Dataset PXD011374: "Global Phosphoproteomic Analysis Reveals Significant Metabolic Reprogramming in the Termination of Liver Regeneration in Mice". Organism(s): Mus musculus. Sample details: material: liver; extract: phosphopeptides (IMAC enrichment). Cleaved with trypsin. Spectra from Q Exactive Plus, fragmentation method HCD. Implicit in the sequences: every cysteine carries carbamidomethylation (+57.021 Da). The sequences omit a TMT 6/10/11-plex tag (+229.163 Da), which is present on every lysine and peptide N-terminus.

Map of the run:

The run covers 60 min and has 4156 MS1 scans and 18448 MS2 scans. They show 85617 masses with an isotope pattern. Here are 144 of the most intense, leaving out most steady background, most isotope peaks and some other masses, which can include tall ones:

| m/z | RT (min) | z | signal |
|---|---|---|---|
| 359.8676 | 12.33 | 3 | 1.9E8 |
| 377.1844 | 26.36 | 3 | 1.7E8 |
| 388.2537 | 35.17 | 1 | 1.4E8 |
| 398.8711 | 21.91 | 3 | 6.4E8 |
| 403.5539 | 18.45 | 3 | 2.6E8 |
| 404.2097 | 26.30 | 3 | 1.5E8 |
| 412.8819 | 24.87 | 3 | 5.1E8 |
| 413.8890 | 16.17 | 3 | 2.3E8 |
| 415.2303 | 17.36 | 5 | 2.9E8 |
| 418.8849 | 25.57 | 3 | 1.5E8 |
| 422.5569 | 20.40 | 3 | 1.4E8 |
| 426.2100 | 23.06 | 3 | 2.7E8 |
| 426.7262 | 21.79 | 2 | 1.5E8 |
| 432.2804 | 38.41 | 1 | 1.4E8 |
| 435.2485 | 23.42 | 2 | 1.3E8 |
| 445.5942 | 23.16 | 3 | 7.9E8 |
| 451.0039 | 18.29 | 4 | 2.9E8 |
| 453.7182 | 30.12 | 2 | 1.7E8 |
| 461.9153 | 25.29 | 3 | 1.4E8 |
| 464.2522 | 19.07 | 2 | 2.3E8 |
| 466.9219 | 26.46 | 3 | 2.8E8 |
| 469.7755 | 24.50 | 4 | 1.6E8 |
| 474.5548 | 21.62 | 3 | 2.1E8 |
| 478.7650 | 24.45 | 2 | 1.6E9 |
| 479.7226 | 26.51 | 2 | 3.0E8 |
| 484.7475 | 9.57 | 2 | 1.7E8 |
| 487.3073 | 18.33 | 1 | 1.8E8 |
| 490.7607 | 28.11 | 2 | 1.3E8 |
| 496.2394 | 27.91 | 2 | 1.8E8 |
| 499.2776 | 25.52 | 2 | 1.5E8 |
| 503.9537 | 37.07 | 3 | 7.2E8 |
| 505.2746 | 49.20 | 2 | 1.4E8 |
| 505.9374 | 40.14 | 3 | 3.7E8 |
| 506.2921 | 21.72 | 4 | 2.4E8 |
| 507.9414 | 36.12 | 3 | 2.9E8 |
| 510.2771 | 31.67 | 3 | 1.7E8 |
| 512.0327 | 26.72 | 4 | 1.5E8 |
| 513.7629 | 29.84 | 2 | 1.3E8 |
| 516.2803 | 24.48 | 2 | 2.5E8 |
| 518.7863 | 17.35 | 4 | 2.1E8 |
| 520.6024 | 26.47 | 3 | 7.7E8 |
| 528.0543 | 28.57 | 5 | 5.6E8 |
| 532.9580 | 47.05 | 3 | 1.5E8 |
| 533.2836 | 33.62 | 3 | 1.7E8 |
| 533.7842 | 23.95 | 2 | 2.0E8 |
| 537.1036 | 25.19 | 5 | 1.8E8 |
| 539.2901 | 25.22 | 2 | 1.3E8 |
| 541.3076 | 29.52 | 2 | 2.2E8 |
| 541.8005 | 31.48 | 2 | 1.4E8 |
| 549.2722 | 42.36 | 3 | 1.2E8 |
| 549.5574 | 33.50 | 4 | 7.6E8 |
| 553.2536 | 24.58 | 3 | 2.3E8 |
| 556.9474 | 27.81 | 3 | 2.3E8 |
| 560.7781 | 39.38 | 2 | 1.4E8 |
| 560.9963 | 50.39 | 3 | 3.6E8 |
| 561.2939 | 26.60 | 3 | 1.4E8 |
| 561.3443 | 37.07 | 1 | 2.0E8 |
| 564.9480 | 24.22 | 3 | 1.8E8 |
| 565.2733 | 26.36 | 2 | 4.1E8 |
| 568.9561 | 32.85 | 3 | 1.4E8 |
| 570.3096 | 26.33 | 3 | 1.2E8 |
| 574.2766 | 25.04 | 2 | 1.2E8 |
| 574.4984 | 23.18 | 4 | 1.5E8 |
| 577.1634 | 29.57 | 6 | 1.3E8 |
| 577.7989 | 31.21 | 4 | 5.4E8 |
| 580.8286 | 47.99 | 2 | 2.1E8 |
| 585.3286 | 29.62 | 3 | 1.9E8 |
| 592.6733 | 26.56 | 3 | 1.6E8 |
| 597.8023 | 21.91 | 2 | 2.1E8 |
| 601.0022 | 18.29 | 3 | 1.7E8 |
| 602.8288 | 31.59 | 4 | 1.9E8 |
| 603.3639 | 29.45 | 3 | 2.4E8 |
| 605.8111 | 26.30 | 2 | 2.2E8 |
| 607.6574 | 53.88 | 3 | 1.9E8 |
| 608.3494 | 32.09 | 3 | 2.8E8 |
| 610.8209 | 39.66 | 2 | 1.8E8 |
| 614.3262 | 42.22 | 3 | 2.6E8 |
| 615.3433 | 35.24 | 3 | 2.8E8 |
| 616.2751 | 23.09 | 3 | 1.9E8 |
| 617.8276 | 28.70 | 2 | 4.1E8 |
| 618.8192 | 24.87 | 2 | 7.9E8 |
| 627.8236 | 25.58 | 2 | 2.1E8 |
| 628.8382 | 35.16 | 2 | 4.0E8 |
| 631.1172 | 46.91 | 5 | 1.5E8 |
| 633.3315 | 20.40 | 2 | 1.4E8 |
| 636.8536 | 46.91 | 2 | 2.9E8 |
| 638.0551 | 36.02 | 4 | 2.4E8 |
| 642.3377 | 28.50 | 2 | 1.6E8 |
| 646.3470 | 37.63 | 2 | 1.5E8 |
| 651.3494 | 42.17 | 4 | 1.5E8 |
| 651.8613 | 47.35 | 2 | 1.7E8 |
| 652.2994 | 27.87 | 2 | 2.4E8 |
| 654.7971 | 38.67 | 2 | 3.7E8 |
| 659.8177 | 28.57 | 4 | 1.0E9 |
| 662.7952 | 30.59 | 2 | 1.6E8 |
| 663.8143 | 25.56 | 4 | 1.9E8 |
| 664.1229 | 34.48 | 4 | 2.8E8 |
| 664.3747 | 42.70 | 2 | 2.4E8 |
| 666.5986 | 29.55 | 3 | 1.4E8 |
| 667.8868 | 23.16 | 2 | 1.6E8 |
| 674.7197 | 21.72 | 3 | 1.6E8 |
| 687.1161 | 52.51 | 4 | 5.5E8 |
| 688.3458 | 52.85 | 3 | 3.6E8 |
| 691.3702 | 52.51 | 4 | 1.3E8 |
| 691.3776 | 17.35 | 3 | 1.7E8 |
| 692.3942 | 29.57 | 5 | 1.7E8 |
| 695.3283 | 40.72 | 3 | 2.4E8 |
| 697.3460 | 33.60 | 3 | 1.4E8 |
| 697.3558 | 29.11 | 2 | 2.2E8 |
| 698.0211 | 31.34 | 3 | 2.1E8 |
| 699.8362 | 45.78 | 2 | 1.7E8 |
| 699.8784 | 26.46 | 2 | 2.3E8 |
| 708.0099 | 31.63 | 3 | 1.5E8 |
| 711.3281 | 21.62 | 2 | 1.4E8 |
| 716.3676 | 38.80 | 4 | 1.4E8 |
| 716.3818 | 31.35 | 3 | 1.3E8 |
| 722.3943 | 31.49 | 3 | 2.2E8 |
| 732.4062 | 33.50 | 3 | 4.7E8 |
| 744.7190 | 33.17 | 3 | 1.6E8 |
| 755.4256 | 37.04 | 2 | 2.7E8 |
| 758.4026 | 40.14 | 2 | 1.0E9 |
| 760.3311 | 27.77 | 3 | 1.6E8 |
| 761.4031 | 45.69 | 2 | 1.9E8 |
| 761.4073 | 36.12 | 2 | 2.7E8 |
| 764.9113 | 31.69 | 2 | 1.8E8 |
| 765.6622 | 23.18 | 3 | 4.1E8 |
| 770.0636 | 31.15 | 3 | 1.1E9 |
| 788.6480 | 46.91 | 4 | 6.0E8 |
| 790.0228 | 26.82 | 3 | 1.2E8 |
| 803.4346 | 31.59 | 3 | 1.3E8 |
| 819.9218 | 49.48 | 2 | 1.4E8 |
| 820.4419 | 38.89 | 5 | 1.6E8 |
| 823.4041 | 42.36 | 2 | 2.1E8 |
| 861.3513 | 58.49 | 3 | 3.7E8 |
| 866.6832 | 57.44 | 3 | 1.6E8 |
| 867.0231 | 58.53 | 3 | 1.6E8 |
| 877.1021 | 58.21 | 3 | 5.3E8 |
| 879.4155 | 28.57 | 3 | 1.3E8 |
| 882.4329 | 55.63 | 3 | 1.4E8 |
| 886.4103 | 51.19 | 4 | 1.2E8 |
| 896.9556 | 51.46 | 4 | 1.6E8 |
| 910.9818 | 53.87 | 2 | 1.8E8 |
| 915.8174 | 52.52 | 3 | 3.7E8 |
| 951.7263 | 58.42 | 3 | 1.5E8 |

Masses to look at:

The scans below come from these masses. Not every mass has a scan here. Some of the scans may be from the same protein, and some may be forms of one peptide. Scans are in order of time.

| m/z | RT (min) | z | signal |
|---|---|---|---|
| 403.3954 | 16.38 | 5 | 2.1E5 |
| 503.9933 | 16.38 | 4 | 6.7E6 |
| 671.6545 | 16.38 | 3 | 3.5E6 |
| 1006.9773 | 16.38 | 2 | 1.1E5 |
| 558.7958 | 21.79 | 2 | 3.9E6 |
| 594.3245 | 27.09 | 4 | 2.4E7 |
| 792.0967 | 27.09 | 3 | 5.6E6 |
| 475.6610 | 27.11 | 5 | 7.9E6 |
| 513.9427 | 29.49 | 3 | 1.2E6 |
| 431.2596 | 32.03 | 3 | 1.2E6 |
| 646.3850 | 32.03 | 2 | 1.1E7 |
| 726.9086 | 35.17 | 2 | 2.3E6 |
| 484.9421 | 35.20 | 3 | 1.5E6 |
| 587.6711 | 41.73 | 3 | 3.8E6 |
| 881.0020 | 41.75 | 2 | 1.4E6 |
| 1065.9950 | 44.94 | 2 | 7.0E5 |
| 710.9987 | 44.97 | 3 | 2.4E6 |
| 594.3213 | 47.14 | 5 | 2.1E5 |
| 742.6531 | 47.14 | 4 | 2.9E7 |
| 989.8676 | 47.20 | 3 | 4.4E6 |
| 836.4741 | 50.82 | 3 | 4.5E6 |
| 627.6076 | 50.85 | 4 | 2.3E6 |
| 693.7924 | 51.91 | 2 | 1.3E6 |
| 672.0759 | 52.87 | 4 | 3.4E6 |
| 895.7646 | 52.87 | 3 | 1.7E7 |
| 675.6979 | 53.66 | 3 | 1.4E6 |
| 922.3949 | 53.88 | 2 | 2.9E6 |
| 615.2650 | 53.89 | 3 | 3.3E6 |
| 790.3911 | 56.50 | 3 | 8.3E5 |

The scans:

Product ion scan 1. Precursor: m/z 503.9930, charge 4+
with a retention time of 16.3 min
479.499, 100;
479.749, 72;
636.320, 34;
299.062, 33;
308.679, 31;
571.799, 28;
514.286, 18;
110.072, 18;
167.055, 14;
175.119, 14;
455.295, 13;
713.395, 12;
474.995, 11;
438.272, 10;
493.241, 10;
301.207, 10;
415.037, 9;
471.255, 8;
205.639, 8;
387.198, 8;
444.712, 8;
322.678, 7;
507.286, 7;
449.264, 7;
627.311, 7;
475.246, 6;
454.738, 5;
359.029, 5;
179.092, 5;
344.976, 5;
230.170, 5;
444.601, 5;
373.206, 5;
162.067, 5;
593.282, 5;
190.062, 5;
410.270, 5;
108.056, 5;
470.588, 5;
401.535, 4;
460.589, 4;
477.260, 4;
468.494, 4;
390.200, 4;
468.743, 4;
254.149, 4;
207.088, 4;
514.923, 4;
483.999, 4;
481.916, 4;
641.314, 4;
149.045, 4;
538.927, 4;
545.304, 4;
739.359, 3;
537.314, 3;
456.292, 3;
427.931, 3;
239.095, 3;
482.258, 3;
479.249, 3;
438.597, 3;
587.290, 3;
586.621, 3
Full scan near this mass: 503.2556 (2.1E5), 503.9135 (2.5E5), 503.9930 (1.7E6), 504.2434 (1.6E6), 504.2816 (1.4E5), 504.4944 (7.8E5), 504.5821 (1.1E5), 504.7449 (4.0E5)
Candidates, best first:
1. AHS(+79.97)HEDASRPAATPTR - 0.99
From: Signal-induced proliferation-associated protein 1 (Sipa1, P46062)
Labelled peaks: H immonium at 110.072 | y(1)+ at 175.119 | intact tag at 230.170 | b(3)-H3PO4++ at 254.149 | b(1)+ at 301.207 | b(4)-H3PO4++ at 322.678 | b(5)-H3PO4++ at 387.198 | a(2)+ at 410.270 | b(6)-H3PO4++ at 444.712 | parent-H3PO4++++ at 479.499 | parent-H3PO4++++ 13C at 479.749 | b(3)-H3PO4+ at 507.286 | y(10)++ at 514.286 | y(5)+ at 545.304 | y(11)++ at 571.799 | y(12)-H2O++ at 627.311 | y(12)++ at 636.320 | y(7)+ at 713.395 | y(14)-H3PO4++ at 739.359

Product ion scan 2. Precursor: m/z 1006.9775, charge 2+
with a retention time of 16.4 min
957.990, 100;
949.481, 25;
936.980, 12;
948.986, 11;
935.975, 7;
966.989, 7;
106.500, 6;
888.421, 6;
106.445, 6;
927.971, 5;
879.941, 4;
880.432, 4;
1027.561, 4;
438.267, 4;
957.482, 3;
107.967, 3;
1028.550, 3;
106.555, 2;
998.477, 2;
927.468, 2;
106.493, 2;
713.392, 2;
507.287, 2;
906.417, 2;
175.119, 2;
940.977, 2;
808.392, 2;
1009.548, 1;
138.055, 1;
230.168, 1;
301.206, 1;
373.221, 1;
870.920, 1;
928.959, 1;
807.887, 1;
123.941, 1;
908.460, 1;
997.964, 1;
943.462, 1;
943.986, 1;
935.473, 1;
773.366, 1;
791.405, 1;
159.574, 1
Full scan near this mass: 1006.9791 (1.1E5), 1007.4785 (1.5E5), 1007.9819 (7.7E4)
Same neutral mass as scan 1, in a different charge state and at about the same time. Shared peaks include that scan's b(1)+, y(1)+ and y(7)+.
Candidates, best first:
1. AHS(+79.97)HEDASRPAATPTR - 0.65
2. AHSHEDAS(+79.97)RPAATPTR - 0.25
From: Signal-induced proliferation-associated protein 1 (Sipa1, P46062)
Labelled peaks, assuming the first: y(1)+ at 175.119 | intact tag at 230.168 | b(1)+ at 301.206 | y(3)+ at 373.221 | b(2)+ at 438.267 | b(3)-H3PO4+ at 507.287 | y(7)+ at 713.392 | y(15)-H3PO4++ at 807.887 | y(15)-H3PO4++ 13C at 808.392 | b(15)-H3PO4++ at 870.920 | b(6)-H3PO4+ at 888.421 | parent-H3PO4++ at 957.990 | parent-H2O++ at 997.964 | parent-NH3++ at 998.477 | y(10)-H2O+ at 1009.548 | y(10)+ at 1027.561

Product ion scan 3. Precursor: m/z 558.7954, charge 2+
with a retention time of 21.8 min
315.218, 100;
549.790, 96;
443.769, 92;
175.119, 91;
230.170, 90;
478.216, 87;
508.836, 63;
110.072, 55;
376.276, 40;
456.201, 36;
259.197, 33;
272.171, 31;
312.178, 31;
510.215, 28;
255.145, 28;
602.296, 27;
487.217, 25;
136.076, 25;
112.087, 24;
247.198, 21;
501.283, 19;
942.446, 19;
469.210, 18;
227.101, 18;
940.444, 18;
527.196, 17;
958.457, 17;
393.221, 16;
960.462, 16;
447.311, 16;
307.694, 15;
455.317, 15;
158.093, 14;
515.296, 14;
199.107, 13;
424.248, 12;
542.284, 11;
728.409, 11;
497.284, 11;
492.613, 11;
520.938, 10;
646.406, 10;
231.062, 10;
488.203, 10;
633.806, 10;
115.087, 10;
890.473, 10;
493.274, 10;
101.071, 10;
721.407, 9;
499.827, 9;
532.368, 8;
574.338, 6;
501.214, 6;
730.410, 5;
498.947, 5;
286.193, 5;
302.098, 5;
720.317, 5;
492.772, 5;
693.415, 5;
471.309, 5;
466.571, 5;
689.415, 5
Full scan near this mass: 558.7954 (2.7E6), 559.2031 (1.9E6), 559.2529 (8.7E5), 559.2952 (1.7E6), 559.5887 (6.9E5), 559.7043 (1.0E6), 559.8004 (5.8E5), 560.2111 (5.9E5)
Candidates, best first: no confident match

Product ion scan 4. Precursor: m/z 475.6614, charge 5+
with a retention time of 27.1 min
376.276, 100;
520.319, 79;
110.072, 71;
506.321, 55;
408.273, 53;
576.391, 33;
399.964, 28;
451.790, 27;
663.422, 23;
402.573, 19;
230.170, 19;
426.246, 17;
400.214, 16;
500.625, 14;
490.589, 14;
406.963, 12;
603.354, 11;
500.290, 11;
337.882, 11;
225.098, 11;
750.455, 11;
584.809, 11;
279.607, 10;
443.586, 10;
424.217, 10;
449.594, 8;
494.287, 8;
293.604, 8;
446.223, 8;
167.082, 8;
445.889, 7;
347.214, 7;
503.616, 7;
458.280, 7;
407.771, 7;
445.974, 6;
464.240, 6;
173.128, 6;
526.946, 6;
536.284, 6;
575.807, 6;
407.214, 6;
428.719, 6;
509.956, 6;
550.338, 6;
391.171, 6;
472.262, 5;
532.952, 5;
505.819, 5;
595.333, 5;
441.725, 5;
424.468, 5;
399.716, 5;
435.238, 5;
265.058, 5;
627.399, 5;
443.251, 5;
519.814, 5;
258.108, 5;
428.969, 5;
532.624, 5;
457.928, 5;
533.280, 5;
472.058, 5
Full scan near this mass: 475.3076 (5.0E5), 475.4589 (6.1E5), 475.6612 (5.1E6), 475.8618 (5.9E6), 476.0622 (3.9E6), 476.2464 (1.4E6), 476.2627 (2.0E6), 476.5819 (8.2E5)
Candidates, best first:
1. KIDSHPS(+79.97)PSHSSTVK - 0.95
From: THO complex subunit 2 (Thoc2, B1AZI6)
Labelled peaks: H immonium at 110.072 | int SH at 225.098 | intact tag at 230.170 | int PS(+79.97) at 265.058 | b(5)+++ at 347.214 | y(1)+ at 376.276 | b(3)++ at 408.273 | y(10)+++ at 445.889 | y(10)+++ 13C at 446.223 | b(4)++ at 451.790 | parent-H2O^5 at 472.058 | parent-H2O^5 13C at 472.262 | b(5)++ at 520.319 | y(3)+ at 576.391 | b(7)-H3PO4++ at 603.354 | y(4)+ at 663.422 | y(5)+ at 750.455

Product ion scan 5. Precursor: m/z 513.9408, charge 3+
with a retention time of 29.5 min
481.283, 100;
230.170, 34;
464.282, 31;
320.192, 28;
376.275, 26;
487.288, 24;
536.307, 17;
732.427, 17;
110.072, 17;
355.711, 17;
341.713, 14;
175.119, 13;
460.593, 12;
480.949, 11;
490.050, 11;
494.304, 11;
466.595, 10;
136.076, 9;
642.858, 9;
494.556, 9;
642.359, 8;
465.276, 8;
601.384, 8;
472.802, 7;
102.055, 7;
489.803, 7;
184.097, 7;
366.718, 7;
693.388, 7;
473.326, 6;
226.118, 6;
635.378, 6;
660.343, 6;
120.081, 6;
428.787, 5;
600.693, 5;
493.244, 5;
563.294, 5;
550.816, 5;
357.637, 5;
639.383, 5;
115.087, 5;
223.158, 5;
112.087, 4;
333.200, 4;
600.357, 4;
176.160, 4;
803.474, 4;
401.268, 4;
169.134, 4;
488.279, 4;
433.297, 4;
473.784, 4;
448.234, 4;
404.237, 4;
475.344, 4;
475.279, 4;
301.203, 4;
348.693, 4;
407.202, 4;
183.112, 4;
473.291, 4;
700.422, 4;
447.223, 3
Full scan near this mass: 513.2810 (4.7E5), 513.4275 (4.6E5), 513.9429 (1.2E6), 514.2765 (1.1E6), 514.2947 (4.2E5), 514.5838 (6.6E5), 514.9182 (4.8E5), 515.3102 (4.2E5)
Candidates, best first:
1. RSPS(+79.97)APVCK - 0.70
2. RS(+79.97)PSAPVCK - 0.30
From: Protein FAM117B (Fam117b, Q3U3E2)
Labelled peaks, assuming the first: R-NH3 immonium at 112.087 | intact tag at 230.170 | b(4)-H3PO4++ at 320.192 | b(5)-H3PO4++ at 355.711 | y(4)++ at 366.718 | y(1)+ at 376.275 | b(6)-H3PO4++ at 404.237 | parent-H3PO4+++ at 481.283 | y(2)+ at 536.307 | y(3)+ at 635.378 | b(4)-H3PO4+ at 639.383 | y(4)+ at 732.427 | y(5)+ at 803.474

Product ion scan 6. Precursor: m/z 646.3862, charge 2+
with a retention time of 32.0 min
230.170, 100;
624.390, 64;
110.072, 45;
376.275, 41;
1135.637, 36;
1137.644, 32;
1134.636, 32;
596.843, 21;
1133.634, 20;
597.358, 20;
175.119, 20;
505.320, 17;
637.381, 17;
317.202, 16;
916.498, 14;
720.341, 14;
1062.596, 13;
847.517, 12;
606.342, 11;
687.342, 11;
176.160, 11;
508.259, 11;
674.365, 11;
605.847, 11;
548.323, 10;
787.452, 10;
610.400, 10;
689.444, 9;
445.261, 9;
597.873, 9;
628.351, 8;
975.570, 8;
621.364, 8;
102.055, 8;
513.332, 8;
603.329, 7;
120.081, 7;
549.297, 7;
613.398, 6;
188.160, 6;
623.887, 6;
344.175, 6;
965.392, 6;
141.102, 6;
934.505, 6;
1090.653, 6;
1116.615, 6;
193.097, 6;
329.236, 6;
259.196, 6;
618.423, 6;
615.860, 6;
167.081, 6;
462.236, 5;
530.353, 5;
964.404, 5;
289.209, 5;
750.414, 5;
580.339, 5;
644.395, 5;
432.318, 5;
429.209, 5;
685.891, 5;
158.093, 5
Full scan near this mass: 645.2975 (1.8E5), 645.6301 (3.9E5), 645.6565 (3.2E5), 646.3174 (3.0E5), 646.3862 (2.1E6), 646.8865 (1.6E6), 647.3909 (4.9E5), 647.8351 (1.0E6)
Candidates, best first:
1. SQGTALEK - 0.99
From: Malate dehydrogenase, cytoplasmic (Mdh1, P14152)
Labelled peaks: E immonium at 102.055 | intact tag at 230.170 | a(1)+ at 289.209 | b(1)+ at 317.202 | y(1)+ at 376.275 | b(2)+ at 445.261 | y(2)+ at 505.320 | b(4)+ at 603.329 | parent-H2O++ at 637.381 | b(5)+ at 674.365 | y(4)+ at 689.444 | b(6)+ at 787.452 | y(6)+ at 847.517 | b(7)+ at 916.498 | y(7)+ at 975.570

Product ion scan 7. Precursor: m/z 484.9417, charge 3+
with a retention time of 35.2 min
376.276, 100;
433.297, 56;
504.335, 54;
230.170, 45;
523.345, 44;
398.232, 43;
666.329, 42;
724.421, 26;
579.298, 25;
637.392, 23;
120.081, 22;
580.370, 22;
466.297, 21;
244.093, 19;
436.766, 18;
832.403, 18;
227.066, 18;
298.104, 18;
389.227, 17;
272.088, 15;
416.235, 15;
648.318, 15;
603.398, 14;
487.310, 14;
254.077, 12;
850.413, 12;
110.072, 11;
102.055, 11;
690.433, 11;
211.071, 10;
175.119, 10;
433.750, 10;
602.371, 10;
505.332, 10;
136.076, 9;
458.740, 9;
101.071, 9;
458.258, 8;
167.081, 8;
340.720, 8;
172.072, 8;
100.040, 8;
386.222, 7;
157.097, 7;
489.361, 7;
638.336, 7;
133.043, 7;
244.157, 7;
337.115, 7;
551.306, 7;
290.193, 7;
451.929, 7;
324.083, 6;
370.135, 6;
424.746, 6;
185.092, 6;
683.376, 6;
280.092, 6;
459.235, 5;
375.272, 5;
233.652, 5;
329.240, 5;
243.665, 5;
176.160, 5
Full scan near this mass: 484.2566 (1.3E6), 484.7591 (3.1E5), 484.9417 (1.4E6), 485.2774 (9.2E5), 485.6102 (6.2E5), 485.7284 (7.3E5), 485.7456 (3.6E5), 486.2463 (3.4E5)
Candidates, best first:
1. GEYSPSVQK - 0.99
From: Uricase (Uox, P25688)
Labelled peaks: Q immonium at 101.071 | E immonium at 102.055 | Y immonium at 136.076 | intact tag at 230.170 | y(2)-NH3++ at 244.157 | y(1)+ at 376.276 | b(2)+ at 416.235 | y(2)-NH3+ at 487.310 | y(2)+ at 504.335 | a(3)+ at 551.306 | b(3)+ at 579.298 | y(3)+ at 603.398 | a(4)+ at 638.336 | b(4)-H2O+ at 648.318 | b(4)+ at 666.329 | y(4)+ at 690.433 | b(6)-H2O+ at 832.403 | b(6)+ at 850.413

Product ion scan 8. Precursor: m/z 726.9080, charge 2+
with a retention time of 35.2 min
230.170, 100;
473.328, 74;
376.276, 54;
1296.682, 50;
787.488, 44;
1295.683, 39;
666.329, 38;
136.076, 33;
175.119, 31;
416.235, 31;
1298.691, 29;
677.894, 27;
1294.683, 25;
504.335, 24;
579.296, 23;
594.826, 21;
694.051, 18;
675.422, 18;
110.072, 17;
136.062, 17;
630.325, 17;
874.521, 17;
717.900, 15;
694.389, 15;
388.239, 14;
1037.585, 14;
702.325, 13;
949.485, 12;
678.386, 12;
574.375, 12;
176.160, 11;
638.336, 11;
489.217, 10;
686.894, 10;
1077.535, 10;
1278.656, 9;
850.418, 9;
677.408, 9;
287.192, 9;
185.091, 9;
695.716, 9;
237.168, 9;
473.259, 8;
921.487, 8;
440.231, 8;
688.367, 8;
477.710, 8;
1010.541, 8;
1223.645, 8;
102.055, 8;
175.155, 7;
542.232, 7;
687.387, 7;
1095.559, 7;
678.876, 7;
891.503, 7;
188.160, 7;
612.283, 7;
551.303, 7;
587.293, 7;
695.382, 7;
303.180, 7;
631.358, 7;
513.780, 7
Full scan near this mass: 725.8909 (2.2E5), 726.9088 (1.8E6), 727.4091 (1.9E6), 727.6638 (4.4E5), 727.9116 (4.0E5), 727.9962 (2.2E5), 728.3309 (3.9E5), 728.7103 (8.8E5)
The same neutral mass as scan 7, in a different charge state and at about the same time. The peaks in common include that scan's b(2)+, b(3)+, b(4)+, b(6)+, y(1)+ and y(2)+.
Candidates, best first:
1. GEYSPSVQK - 0.99
From: Uricase (Uox, P25688)
Labelled peaks: E immonium at 102.055 | Y immonium at 136.076 | intact tag at 230.170 | b(1)+ at 287.192 | y(1)+ at 376.276 | a(2)+ at 388.239 | b(2)+ at 416.235 | y(2)+ at 504.335 | a(3)+ at 551.303 | b(3)+ at 579.296 | a(4)+ at 638.336 | b(4)+ at 666.329 | parent-H2O++ at 717.900 | y(5)+ at 787.488 | b(6)+ at 850.418 | y(6)+ at 874.521 | a(7)+ at 921.487 | b(7)+ at 949.485 | y(7)+ at 1037.585 | b(8)+ at 1077.535

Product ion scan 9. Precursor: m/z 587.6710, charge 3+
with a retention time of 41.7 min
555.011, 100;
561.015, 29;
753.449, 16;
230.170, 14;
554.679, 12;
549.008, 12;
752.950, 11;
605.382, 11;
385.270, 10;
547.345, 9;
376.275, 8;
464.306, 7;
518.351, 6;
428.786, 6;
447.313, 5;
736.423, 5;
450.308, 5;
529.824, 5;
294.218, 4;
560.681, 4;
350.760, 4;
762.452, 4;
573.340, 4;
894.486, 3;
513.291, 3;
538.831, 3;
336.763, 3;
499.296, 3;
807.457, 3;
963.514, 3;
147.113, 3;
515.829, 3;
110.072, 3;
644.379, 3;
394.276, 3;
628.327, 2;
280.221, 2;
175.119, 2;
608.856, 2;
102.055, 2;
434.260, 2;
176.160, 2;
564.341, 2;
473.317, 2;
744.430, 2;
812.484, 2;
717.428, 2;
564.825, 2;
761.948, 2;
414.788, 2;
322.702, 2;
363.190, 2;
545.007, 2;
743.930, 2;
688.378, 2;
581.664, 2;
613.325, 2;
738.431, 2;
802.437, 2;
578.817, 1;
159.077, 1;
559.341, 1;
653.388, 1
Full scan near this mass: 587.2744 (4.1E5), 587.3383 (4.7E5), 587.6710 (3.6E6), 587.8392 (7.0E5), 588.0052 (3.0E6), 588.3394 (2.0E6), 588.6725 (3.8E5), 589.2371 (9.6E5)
Candidates, best first:
1. KLS(+79.97)SAMSAAK - 0.95
From: Malate dehydrogenase, cytoplasmic (Mdh1, P14152)
Labelled peaks: int SA at 159.077 | intact tag at 230.170 | b(1)++ at 294.218 | b(2)++ at 350.760 | y(1)+ at 376.275 | b(3)-H3PO4++ at 385.270 | b(4)-H3PO4++ at 428.786 | b(3)++ at 434.260 | y(2)+ at 447.313 | b(5)-H3PO4++ at 464.306 | b(5)++ at 513.291 | y(3)+ at 518.351 | b(6)-H3PO4++ at 529.824 | parent-H3PO4+++ at 555.011 | b(7)-H3PO4++ at 573.340 | b(6)++ at 578.817 | parent-H2O+++ at 581.664 | y(4)+ at 605.382 | b(8)-H3PO4++ at 608.856 | b(7)-H2O++ at 613.325 | b(9)-H3PO4++ at 644.379 | y(5)+ at 736.423 | y(6)+ at 807.457 | y(7)+ at 894.486 | y(8)-H3PO4+ at 963.514

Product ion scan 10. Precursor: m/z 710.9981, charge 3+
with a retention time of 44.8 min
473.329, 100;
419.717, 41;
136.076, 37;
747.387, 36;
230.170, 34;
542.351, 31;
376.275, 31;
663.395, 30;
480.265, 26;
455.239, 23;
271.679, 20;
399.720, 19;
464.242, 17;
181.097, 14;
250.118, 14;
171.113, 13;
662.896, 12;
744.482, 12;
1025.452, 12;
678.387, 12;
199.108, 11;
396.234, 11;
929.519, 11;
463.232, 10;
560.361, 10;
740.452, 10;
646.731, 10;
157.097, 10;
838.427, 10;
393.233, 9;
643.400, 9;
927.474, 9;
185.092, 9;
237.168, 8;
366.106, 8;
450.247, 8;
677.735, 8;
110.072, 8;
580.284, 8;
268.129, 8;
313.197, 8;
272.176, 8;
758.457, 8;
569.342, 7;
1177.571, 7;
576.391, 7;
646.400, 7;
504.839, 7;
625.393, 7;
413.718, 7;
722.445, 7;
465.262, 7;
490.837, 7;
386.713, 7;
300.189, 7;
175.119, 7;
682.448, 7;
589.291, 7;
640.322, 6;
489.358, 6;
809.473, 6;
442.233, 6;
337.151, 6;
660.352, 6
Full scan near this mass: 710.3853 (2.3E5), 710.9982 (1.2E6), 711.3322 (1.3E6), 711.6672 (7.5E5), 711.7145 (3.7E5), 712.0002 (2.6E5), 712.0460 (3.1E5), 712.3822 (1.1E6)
Candidates, best first:
1. YSPTS(+79.97)PTYSPTS(+79.97)PK - 0.80
2. YSPT(+79.97)SPTYSPTS(+79.97)PK - 0.10
From: DNA-directed RNA polymerase II subunit RPB1 (Polr2a, P08775)
Labelled peaks, assuming the first: Y immonium at 136.076 | int SP-CO at 157.097 | int PT-CO at 171.113 | int PT-H2O at 181.097 | int SP at 185.092 | int PT at 199.108 | intact tag at 230.170 | y(2)++ at 237.168 | y(3)-H3PO4++ at 271.679 | int PTS(+79.97) at 366.106 | y(1)+ at 376.275 | b(1)+ at 393.233 | y(5)++ at 419.717 | y(6)++ at 463.232 | y(2)+ at 473.329 | b(2)+ at 480.265 | y(3)-H3PO4+ at 542.351 | y(3)+ at 640.322 | y(4)-H3PO4+ at 643.400 | b(4)-H2O+ at 660.352 | y(5)-H3PO4+ at 740.452 | b(5)-H3PO4+ at 747.387 | y(5)+ at 838.427 | b(7)-H2O+ at 1025.452

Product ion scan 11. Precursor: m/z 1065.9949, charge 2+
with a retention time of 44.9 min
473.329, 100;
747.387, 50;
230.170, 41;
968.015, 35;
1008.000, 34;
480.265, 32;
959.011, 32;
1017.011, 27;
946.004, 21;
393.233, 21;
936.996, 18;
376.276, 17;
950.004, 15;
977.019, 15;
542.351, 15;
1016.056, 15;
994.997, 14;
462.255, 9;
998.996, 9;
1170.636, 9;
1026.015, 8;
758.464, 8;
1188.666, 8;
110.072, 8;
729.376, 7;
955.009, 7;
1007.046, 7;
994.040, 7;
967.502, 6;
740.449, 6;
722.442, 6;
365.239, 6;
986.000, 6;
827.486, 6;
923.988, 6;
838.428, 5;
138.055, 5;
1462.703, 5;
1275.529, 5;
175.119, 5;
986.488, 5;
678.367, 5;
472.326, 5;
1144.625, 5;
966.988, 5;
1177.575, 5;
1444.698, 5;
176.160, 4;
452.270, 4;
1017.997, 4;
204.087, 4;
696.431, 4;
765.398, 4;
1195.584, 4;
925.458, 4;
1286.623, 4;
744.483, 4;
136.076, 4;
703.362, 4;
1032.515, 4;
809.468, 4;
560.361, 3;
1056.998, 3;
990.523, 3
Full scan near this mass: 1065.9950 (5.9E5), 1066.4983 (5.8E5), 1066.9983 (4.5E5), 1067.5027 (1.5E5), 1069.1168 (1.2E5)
Candidates, best first:
1. YSPTS(+79.97)PTYSPTS(+79.97)PK - 0.75
2. YSPTS(+79.97)PTYSPT(+79.97)SPK - 0.15
3. YSPTS(+79.97)PTYS(+79.97)PTSPK - 0.05
From: DNA-directed RNA polymerase II subunit RPB1 (Polr2a, P08775)
Labelled peaks, assuming the first: Y immonium at 136.076 | intact tag at 230.170 | a(1)+ at 365.239 | y(1)+ at 376.276 | b(1)+ at 393.233 | a(2)+ at 452.270 | b(2)-H2O+ at 462.255 | y(2)+ at 473.329 | b(2)+ at 480.265 | y(3)-H3PO4+ at 542.351 | b(4)+ at 678.367 | y(5)-H3PO4+ at 740.449 | b(5)-H3PO4+ at 747.387 | y(6)-H3PO4+ at 827.486 | y(5)+ at 838.428 | y(6)+ at 925.458 | parent-H3PO4++ at 1017.011 | b(9)-H3PO4+ at 1195.584 | y(9)+ at 1286.623

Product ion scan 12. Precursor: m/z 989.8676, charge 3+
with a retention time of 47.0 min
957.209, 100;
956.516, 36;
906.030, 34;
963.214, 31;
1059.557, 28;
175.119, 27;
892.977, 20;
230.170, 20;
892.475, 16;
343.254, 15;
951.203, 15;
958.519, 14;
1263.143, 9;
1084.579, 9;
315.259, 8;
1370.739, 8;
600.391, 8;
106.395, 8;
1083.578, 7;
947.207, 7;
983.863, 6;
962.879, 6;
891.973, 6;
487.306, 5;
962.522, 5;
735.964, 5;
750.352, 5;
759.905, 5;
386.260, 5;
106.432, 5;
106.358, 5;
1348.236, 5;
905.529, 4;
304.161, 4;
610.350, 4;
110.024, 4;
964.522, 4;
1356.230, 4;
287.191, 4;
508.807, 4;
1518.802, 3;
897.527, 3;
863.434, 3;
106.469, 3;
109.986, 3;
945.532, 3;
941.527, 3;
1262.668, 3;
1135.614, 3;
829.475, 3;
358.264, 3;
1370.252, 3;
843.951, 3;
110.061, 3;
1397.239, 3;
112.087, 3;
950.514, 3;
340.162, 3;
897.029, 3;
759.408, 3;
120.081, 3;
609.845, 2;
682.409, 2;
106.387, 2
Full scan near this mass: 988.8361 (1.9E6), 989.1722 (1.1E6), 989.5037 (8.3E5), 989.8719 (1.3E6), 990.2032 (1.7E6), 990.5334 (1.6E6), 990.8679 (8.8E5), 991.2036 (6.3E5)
Candidates, best first:
1. GVTIPYRPKPSSS(+79.97)PVIFAGGQDR - 0.85
2. GVTIPYRPKPS(+79.97)SSPVIFAGGQDR - 0.10
3. GVTIPYRPKPSS(+79.97)SPVIFAGGQDR - 0.05
From: Poly(rC)-binding protein 2 (Pcbp2, Q61990)
Labelled peaks, assuming the first: R-NH3 immonium at 112.087 | F immonium at 120.081 | y(1)+ at 175.119 | intact tag at 230.170 | b(1)+ at 287.191 | a(2)+ at 358.264 | b(2)+ at 386.260 | b(3)+ at 487.306 | b(7)++ at 508.807 | b(4)+ at 600.391 | b(9)++ at 735.964 | y(7)+ at 750.352 | y(8)+ at 863.434 | b(13)-H3PO4++ at 906.030 | parent-H3PO4+++ at 957.209 | parent-H2O+++ at 983.863 | y(10)+ at 1059.557 | y(19)-H3PO4++ at 1135.614 | b(22)++ at 1397.239

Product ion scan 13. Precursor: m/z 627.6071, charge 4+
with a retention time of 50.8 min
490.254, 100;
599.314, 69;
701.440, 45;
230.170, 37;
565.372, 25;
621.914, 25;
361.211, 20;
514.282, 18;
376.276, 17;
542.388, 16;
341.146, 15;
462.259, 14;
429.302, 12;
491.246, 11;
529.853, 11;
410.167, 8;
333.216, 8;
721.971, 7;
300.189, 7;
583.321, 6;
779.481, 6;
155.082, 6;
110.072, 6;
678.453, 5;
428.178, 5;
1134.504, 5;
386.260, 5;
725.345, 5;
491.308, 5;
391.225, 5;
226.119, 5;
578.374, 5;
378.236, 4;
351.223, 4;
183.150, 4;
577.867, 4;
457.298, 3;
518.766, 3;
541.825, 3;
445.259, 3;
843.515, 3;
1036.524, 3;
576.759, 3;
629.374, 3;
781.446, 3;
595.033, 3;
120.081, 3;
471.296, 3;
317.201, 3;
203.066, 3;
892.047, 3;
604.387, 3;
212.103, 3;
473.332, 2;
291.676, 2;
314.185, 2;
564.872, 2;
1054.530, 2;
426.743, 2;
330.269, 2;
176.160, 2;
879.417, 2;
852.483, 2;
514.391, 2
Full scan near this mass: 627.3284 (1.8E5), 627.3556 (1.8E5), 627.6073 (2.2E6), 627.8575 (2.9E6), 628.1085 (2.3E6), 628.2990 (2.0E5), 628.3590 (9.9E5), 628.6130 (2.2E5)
Candidates, best first:
1. SQS(+79.97)LPGADSLLAKPIDK - 0.99
From: Transformation/transcription domain-associated protein (Trrap, Q80YV3)
Labelled peaks: int PGA at 226.119 | intact tag at 230.170 | b(1)+ at 317.201 | int PGAD at 341.146 | y(4)++ at 351.223 | y(1)+ at 376.276 | int PGADS at 428.178 | b(2)+ at 445.259 | y(2)+ at 491.308 | b(3)-H3PO4+ at 514.282 | y(5)++ at 529.853 | int LAK at 542.388 | y(6)++ at 565.372 | y(13)+++ at 595.033 | y(3)+ at 604.387 | y(7)++ at 621.914 | y(8)++ at 678.453 | y(4)+ at 701.440 | y(9)++ at 721.971 | b(4)+ at 725.345 | y(10)++ at 779.481 | b(6)-H3PO4+ at 781.446 | y(12)++ at 843.515 | b(7)-H3PO4+ at 852.483 | b(6)+ at 879.417 | y(13)++ at 892.047 | b(9)-H3PO4+ at 1054.530 | b(9)-H2O+ at 1134.504

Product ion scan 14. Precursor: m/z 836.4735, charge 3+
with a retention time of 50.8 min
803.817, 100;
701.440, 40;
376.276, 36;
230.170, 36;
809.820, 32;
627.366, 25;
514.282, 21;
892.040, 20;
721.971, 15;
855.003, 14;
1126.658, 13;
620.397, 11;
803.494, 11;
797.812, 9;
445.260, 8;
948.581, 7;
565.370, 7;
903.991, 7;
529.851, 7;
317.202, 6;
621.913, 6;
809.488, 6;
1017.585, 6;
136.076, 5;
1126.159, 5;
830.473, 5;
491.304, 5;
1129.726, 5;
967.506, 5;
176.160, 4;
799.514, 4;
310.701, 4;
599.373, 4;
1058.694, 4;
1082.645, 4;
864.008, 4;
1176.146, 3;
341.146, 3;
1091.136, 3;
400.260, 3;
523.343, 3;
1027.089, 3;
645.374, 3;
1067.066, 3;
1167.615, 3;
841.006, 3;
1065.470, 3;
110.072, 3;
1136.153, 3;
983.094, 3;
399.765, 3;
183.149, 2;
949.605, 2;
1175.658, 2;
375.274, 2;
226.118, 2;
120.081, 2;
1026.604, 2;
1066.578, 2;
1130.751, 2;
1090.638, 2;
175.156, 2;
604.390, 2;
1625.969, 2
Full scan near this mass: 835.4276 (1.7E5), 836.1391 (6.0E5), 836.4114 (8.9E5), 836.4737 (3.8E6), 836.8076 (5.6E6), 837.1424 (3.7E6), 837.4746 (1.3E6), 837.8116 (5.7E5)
The same neutral mass as scan 13, in a different charge state and at about the same time. Shared peaks include scan 13's y(2)+, y(3)+, y(4)+, y(5)++, y(6)++, y(7)++, y(9)++ and y(13)++.
Candidates, best first:
1. SQS(+79.97)LPGADSLLAKPIDK - 0.99
From: Transformation/transcription domain-associated protein (Trrap, Q80YV3)
Labelled peaks: int PGA at 226.118 | intact tag at 230.170 | b(1)+ at 317.202 | int PGAD at 341.146 | y(1)+ at 376.276 | b(2)+ at 445.260 | y(2)+ at 491.304 | b(3)-H3PO4+ at 514.282 | y(5)++ at 529.851 | y(6)++ at 565.370 | y(3)+ at 604.390 | y(7)++ at 621.913 | b(4)-H3PO4+ at 627.366 | y(4)+ at 701.440 | y(9)++ at 721.971 | parent-H3PO4+++ at 803.817 | parent-H2O+++ at 830.473 | b(13)-H3PO4++ at 855.003 | y(13)++ at 892.040 | b(13)++ at 903.991 | y(14)++ at 948.581 | b(8)-H3PO4+ at 967.506 | y(15)-H3PO4++ at 983.094 | b(16)-H3PO4++ at 1017.585 | y(5)+ at 1058.694 | b(16)++ at 1066.578 | y(6)+ at 1129.726 | b(10)-H3PO4+ at 1167.615

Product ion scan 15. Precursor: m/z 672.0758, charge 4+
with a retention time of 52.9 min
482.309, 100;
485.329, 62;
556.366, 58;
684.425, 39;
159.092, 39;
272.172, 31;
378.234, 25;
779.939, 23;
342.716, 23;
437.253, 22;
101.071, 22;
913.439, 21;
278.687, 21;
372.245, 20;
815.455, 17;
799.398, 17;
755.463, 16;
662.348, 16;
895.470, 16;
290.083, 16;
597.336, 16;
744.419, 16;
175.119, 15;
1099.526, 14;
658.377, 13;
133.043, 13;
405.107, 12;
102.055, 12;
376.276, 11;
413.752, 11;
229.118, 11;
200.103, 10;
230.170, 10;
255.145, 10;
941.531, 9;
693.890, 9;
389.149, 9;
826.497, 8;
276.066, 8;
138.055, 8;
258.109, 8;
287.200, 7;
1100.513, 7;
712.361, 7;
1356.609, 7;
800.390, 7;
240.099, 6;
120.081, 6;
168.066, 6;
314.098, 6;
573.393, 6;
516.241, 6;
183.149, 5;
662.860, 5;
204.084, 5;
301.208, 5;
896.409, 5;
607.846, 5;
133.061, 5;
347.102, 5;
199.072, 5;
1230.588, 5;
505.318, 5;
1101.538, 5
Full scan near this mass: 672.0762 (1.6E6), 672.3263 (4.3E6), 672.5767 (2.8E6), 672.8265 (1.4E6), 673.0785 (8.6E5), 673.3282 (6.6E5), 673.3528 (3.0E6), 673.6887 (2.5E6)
Candidates, best first:
1. AALAQAADCEVEQWNSDDPIPR - 0.99
From: Glyoxylate reductase/hydroxypyruvate reductase (Grhpr, Q91Z53)
Labelled peaks: Q immonium at 101.071 | E immonium at 102.055 | C(cam) immonium at 133.043 | W immonium at 159.092 | y(1)+ at 175.119 | int AQ at 200.103 | int EV at 229.118 | intact tag at 230.170 | int EQ-H2O at 240.099 | y(2)-NH3+ at 255.145 | int EQ at 258.109 | y(2)+ at 272.172 | int DC at 276.066 | int CE at 290.083 | b(1)+ at 301.208 | int ADC at 347.102 | b(2)+ at 372.245 | int CEV at 389.149 | int DCE at 405.107 | y(4)+ at 482.309 | b(3)+ at 485.329 | b(4)+ at 556.366 | y(5)+ at 597.336 | b(5)+ at 684.425 | y(6)+ at 712.361 | b(6)+ at 755.463 | y(7)+ at 799.398 | b(7)+ at 826.497 | y(8)-NH3+ at 896.409 | y(8)+ at 913.439 | b(8)+ at 941.531 | y(9)+ at 1099.526 | b(10)+ at 1230.588 | y(11)+ at 1356.609

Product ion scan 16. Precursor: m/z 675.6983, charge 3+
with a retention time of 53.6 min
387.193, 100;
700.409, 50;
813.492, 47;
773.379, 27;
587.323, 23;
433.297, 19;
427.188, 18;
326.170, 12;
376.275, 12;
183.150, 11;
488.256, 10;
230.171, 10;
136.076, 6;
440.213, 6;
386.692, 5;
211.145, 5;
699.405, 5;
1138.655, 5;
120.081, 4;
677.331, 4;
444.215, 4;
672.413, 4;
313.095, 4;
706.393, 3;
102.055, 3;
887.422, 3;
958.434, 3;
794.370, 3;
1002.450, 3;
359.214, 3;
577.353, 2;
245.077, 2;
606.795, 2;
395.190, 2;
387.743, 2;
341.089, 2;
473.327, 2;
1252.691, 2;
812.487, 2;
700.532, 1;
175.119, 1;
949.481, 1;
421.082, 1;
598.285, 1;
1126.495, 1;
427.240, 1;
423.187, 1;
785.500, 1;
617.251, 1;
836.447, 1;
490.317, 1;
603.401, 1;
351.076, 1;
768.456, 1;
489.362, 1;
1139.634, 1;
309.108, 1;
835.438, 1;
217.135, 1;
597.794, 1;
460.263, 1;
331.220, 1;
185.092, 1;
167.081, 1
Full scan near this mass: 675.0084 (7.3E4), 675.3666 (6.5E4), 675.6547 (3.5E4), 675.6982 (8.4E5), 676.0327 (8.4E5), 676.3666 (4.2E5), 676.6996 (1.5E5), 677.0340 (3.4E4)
Candidates, best first:
1. EEVLLPLDNPY(+79.97)GK - 0.99
From: Uricase (Uox, P25688)
Labelled peaks: E immonium at 102.055 | Y immonium at 136.076 | int LP-CO at 183.150 | int LP at 211.145 | intact tag at 230.171 | int PY(+79.97)-CO at 313.095 | int PLD at 326.170 | a(1)+ at 331.220 | int PY(+79.97) at 341.089 | b(1)+ at 359.214 | y(1)+ at 376.275 | y(4)++ at 387.193 | y(2)+ at 433.297 | int PLDN at 440.213 | y(5)++ at 444.215 | a(2)+ at 460.263 | b(2)+ at 488.256 | b(3)+ at 587.323 | y(8)-H2O++ at 597.794 | y(8)-NH3++ at 598.285 | y(8)++ at 606.795 | a(4)+ at 672.413 | b(4)+ at 700.409 | y(4)+ at 773.379 | a(5)+ at 785.500 | b(5)+ at 813.492 | y(5)+ at 887.422 | y(6)+ at 1002.450 | b(8)+ at 1138.655 | b(9)+ at 1252.691

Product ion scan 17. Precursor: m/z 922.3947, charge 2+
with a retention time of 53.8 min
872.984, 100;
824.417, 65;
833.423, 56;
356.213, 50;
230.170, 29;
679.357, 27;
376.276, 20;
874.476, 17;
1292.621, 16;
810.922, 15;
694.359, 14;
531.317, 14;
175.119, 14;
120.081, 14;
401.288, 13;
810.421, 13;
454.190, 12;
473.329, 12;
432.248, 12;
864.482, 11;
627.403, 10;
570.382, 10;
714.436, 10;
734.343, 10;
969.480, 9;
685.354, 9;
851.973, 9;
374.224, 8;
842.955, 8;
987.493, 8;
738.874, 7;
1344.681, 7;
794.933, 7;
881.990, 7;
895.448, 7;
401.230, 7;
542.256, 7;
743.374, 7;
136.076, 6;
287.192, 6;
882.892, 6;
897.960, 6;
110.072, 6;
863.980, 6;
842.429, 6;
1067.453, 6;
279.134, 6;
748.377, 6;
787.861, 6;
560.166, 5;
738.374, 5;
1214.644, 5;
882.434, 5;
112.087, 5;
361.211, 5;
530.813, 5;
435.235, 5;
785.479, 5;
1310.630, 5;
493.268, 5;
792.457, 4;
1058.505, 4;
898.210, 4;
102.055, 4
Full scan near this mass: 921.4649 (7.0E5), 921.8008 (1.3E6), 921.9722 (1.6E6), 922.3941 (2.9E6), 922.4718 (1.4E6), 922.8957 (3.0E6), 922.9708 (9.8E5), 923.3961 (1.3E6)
Candidates, best first:
1. GS(+79.97)PHYFS(+79.97)PFRPY - 0.99
From: Serine/arginine-rich splicing factor 9 (Srsf9, Q9D0B0)
Labelled peaks: H immonium at 110.072 | R-NH3 immonium at 112.087 | F immonium at 120.081 | Y immonium at 136.076 | intact tag at 230.170 | y(2)+ at 279.134 | b(1)+ at 287.192 | b(2)-H3PO4+ at 356.213 | int PFR at 401.230 | y(3)+ at 435.235 | b(2)+ at 454.190 | y(5)+ at 679.357 | b(10)-H3PO4++ at 734.343 | y(6)-H3PO4+ at 748.377 | y(7)-H3PO4+ at 895.448 | y(8)-H3PO4+ at 1058.505 | b(7)-H3PO4+ at 1067.453 | y(10)-H3PO4+ at 1292.621

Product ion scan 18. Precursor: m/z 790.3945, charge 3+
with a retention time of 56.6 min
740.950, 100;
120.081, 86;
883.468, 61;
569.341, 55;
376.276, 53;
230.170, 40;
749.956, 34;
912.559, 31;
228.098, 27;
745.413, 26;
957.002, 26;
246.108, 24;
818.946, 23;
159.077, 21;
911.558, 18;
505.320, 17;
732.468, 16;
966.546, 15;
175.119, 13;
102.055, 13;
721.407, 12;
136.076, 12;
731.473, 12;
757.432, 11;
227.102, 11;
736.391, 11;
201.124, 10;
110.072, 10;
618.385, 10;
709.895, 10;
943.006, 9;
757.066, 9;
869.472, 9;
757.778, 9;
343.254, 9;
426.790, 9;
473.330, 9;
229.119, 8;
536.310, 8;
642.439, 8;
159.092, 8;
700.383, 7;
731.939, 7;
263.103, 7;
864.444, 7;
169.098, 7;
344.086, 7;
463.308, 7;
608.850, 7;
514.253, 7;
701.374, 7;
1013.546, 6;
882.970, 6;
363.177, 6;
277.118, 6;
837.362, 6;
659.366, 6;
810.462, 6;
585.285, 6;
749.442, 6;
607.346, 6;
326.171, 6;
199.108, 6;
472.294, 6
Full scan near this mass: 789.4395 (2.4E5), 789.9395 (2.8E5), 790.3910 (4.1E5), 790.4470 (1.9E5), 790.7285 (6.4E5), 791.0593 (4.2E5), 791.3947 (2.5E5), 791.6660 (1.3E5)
Candidates, best first:
1. ELTEEKETAFEFLSS(+79.97)A - 0.60
2. ELTEEKETAFEFLS(+79.97)SA - 0.35
From: Malate dehydrogenase, cytoplasmic (Mdh1, P14152)
Labelled peaks, assuming the first: E immonium at 102.055 | F immonium at 120.081 | y(2)-H3PO4+ at 159.077 | intact tag at 230.170 | y(3)-H3PO4+ at 246.108 | y(3)+ at 344.086 | b(2)+ at 472.294 | b(7)++ at 659.366 | b(8)-NH3++ at 701.374 | b(8)++ at 709.895 | b(9)++ at 745.413 | b(10)++ at 818.946 | b(11)++ at 883.468 | b(12)++ at 957.002 | b(13)++ at 1013.546

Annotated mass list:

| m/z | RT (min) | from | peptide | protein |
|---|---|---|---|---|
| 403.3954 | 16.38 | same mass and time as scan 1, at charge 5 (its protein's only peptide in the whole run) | AHS(+79.97)HEDASRPAATPTR | Sipa1 (rests on one peptide) |
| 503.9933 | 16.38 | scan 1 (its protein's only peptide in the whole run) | AHS(+79.97)HEDASRPAATPTR | Sipa1 (rests on one peptide) |
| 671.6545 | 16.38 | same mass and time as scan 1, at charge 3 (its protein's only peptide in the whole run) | AHS(+79.97)HEDASRPAATPTR | Sipa1 (rests on one peptide) |
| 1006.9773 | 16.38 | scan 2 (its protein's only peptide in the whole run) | AHS(+79.97)HEDASRPAATPTR (site uncertain) | Sipa1 (rests on one peptide) |
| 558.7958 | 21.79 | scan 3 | no label | - |
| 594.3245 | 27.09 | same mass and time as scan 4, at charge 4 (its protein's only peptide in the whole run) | KIDSHPS(+79.97)PSHSSTVK | Thoc2 (rests on one peptide) |
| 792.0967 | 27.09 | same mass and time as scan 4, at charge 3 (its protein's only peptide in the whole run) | KIDSHPS(+79.97)PSHSSTVK | Thoc2 (rests on one peptide) |
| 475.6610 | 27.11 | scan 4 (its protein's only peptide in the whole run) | KIDSHPS(+79.97)PSHSSTVK | Thoc2 (rests on one peptide) |
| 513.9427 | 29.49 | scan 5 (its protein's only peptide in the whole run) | RSPS(+79.97)APVCK (site uncertain) | Fam117b (rests on one peptide) |
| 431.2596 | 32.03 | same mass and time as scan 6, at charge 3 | SQGTALEK | Mdh1 |
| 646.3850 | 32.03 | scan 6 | SQGTALEK | Mdh1 |
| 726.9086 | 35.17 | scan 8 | GEYSPSVQK | Uox |
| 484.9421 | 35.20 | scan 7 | GEYSPSVQK | Uox |
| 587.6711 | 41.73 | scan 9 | KLS(+79.97)SAMSAAK | Mdh1 |
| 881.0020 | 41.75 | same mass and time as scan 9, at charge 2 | KLS(+79.97)SAMSAAK | Mdh1 |
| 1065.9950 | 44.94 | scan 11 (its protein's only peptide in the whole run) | YSPTS(+79.97)PTYSPTS(+79.97)PK (site uncertain) | Polr2a (rests on one peptide) |
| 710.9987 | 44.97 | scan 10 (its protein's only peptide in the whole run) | YSPTS(+79.97)PTYSPTS(+79.97)PK (site uncertain) | Polr2a (rests on one peptide) |
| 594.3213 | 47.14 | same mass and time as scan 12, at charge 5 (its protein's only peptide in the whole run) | GVTIPYRPKPSSS(+79.97)PVIFAGGQDR (site uncertain) | Pcbp2 (rests on one peptide) |
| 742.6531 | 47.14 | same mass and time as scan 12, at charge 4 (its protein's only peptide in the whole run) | GVTIPYRPKPSSS(+79.97)PVIFAGGQDR (site uncertain) | Pcbp2 (rests on one peptide) |
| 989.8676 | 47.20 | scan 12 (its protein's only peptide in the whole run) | GVTIPYRPKPSSS(+79.97)PVIFAGGQDR (site uncertain) | Pcbp2 (rests on one peptide) |
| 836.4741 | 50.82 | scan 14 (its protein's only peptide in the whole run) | SQS(+79.97)LPGADSLLAKPIDK | Trrap (rests on one peptide) |
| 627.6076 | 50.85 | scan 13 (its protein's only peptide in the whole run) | SQS(+79.97)LPGADSLLAKPIDK | Trrap (rests on one peptide) |
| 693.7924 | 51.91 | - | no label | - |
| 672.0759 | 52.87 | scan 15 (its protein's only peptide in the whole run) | AALAQAADCEVEQWNSDDPIPR | Grhpr (rests on one peptide) |
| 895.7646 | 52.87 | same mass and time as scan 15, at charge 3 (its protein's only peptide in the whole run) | AALAQAADCEVEQWNSDDPIPR | Grhpr (rests on one peptide) |
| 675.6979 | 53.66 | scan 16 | EEVLLPLDNPY(+79.97)GK | Uox |
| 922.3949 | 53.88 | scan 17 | GS(+79.97)PHYFS(+79.97)PFRPY | Srsf9 |
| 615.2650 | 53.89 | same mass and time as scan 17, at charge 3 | GS(+79.97)PHYFS(+79.97)PFRPY | Srsf9 |
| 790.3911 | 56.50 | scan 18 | ELTEEKETAFEFLSS(+79.97)A (site uncertain) | Mdh1 |

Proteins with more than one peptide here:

- Scans 6, 9 and 18: 3 peptides of Malate dehydrogenase, cytoplasmic (Mdh1, P14152). These scans cover residues 111-118, 239-248 and 319-334 of its 334 residues.
- Scans 7, 8 and 16: 2 peptides of Uricase (Uox, P25688). These scans cover residues 228-236 and 278-290 of its 303 residues.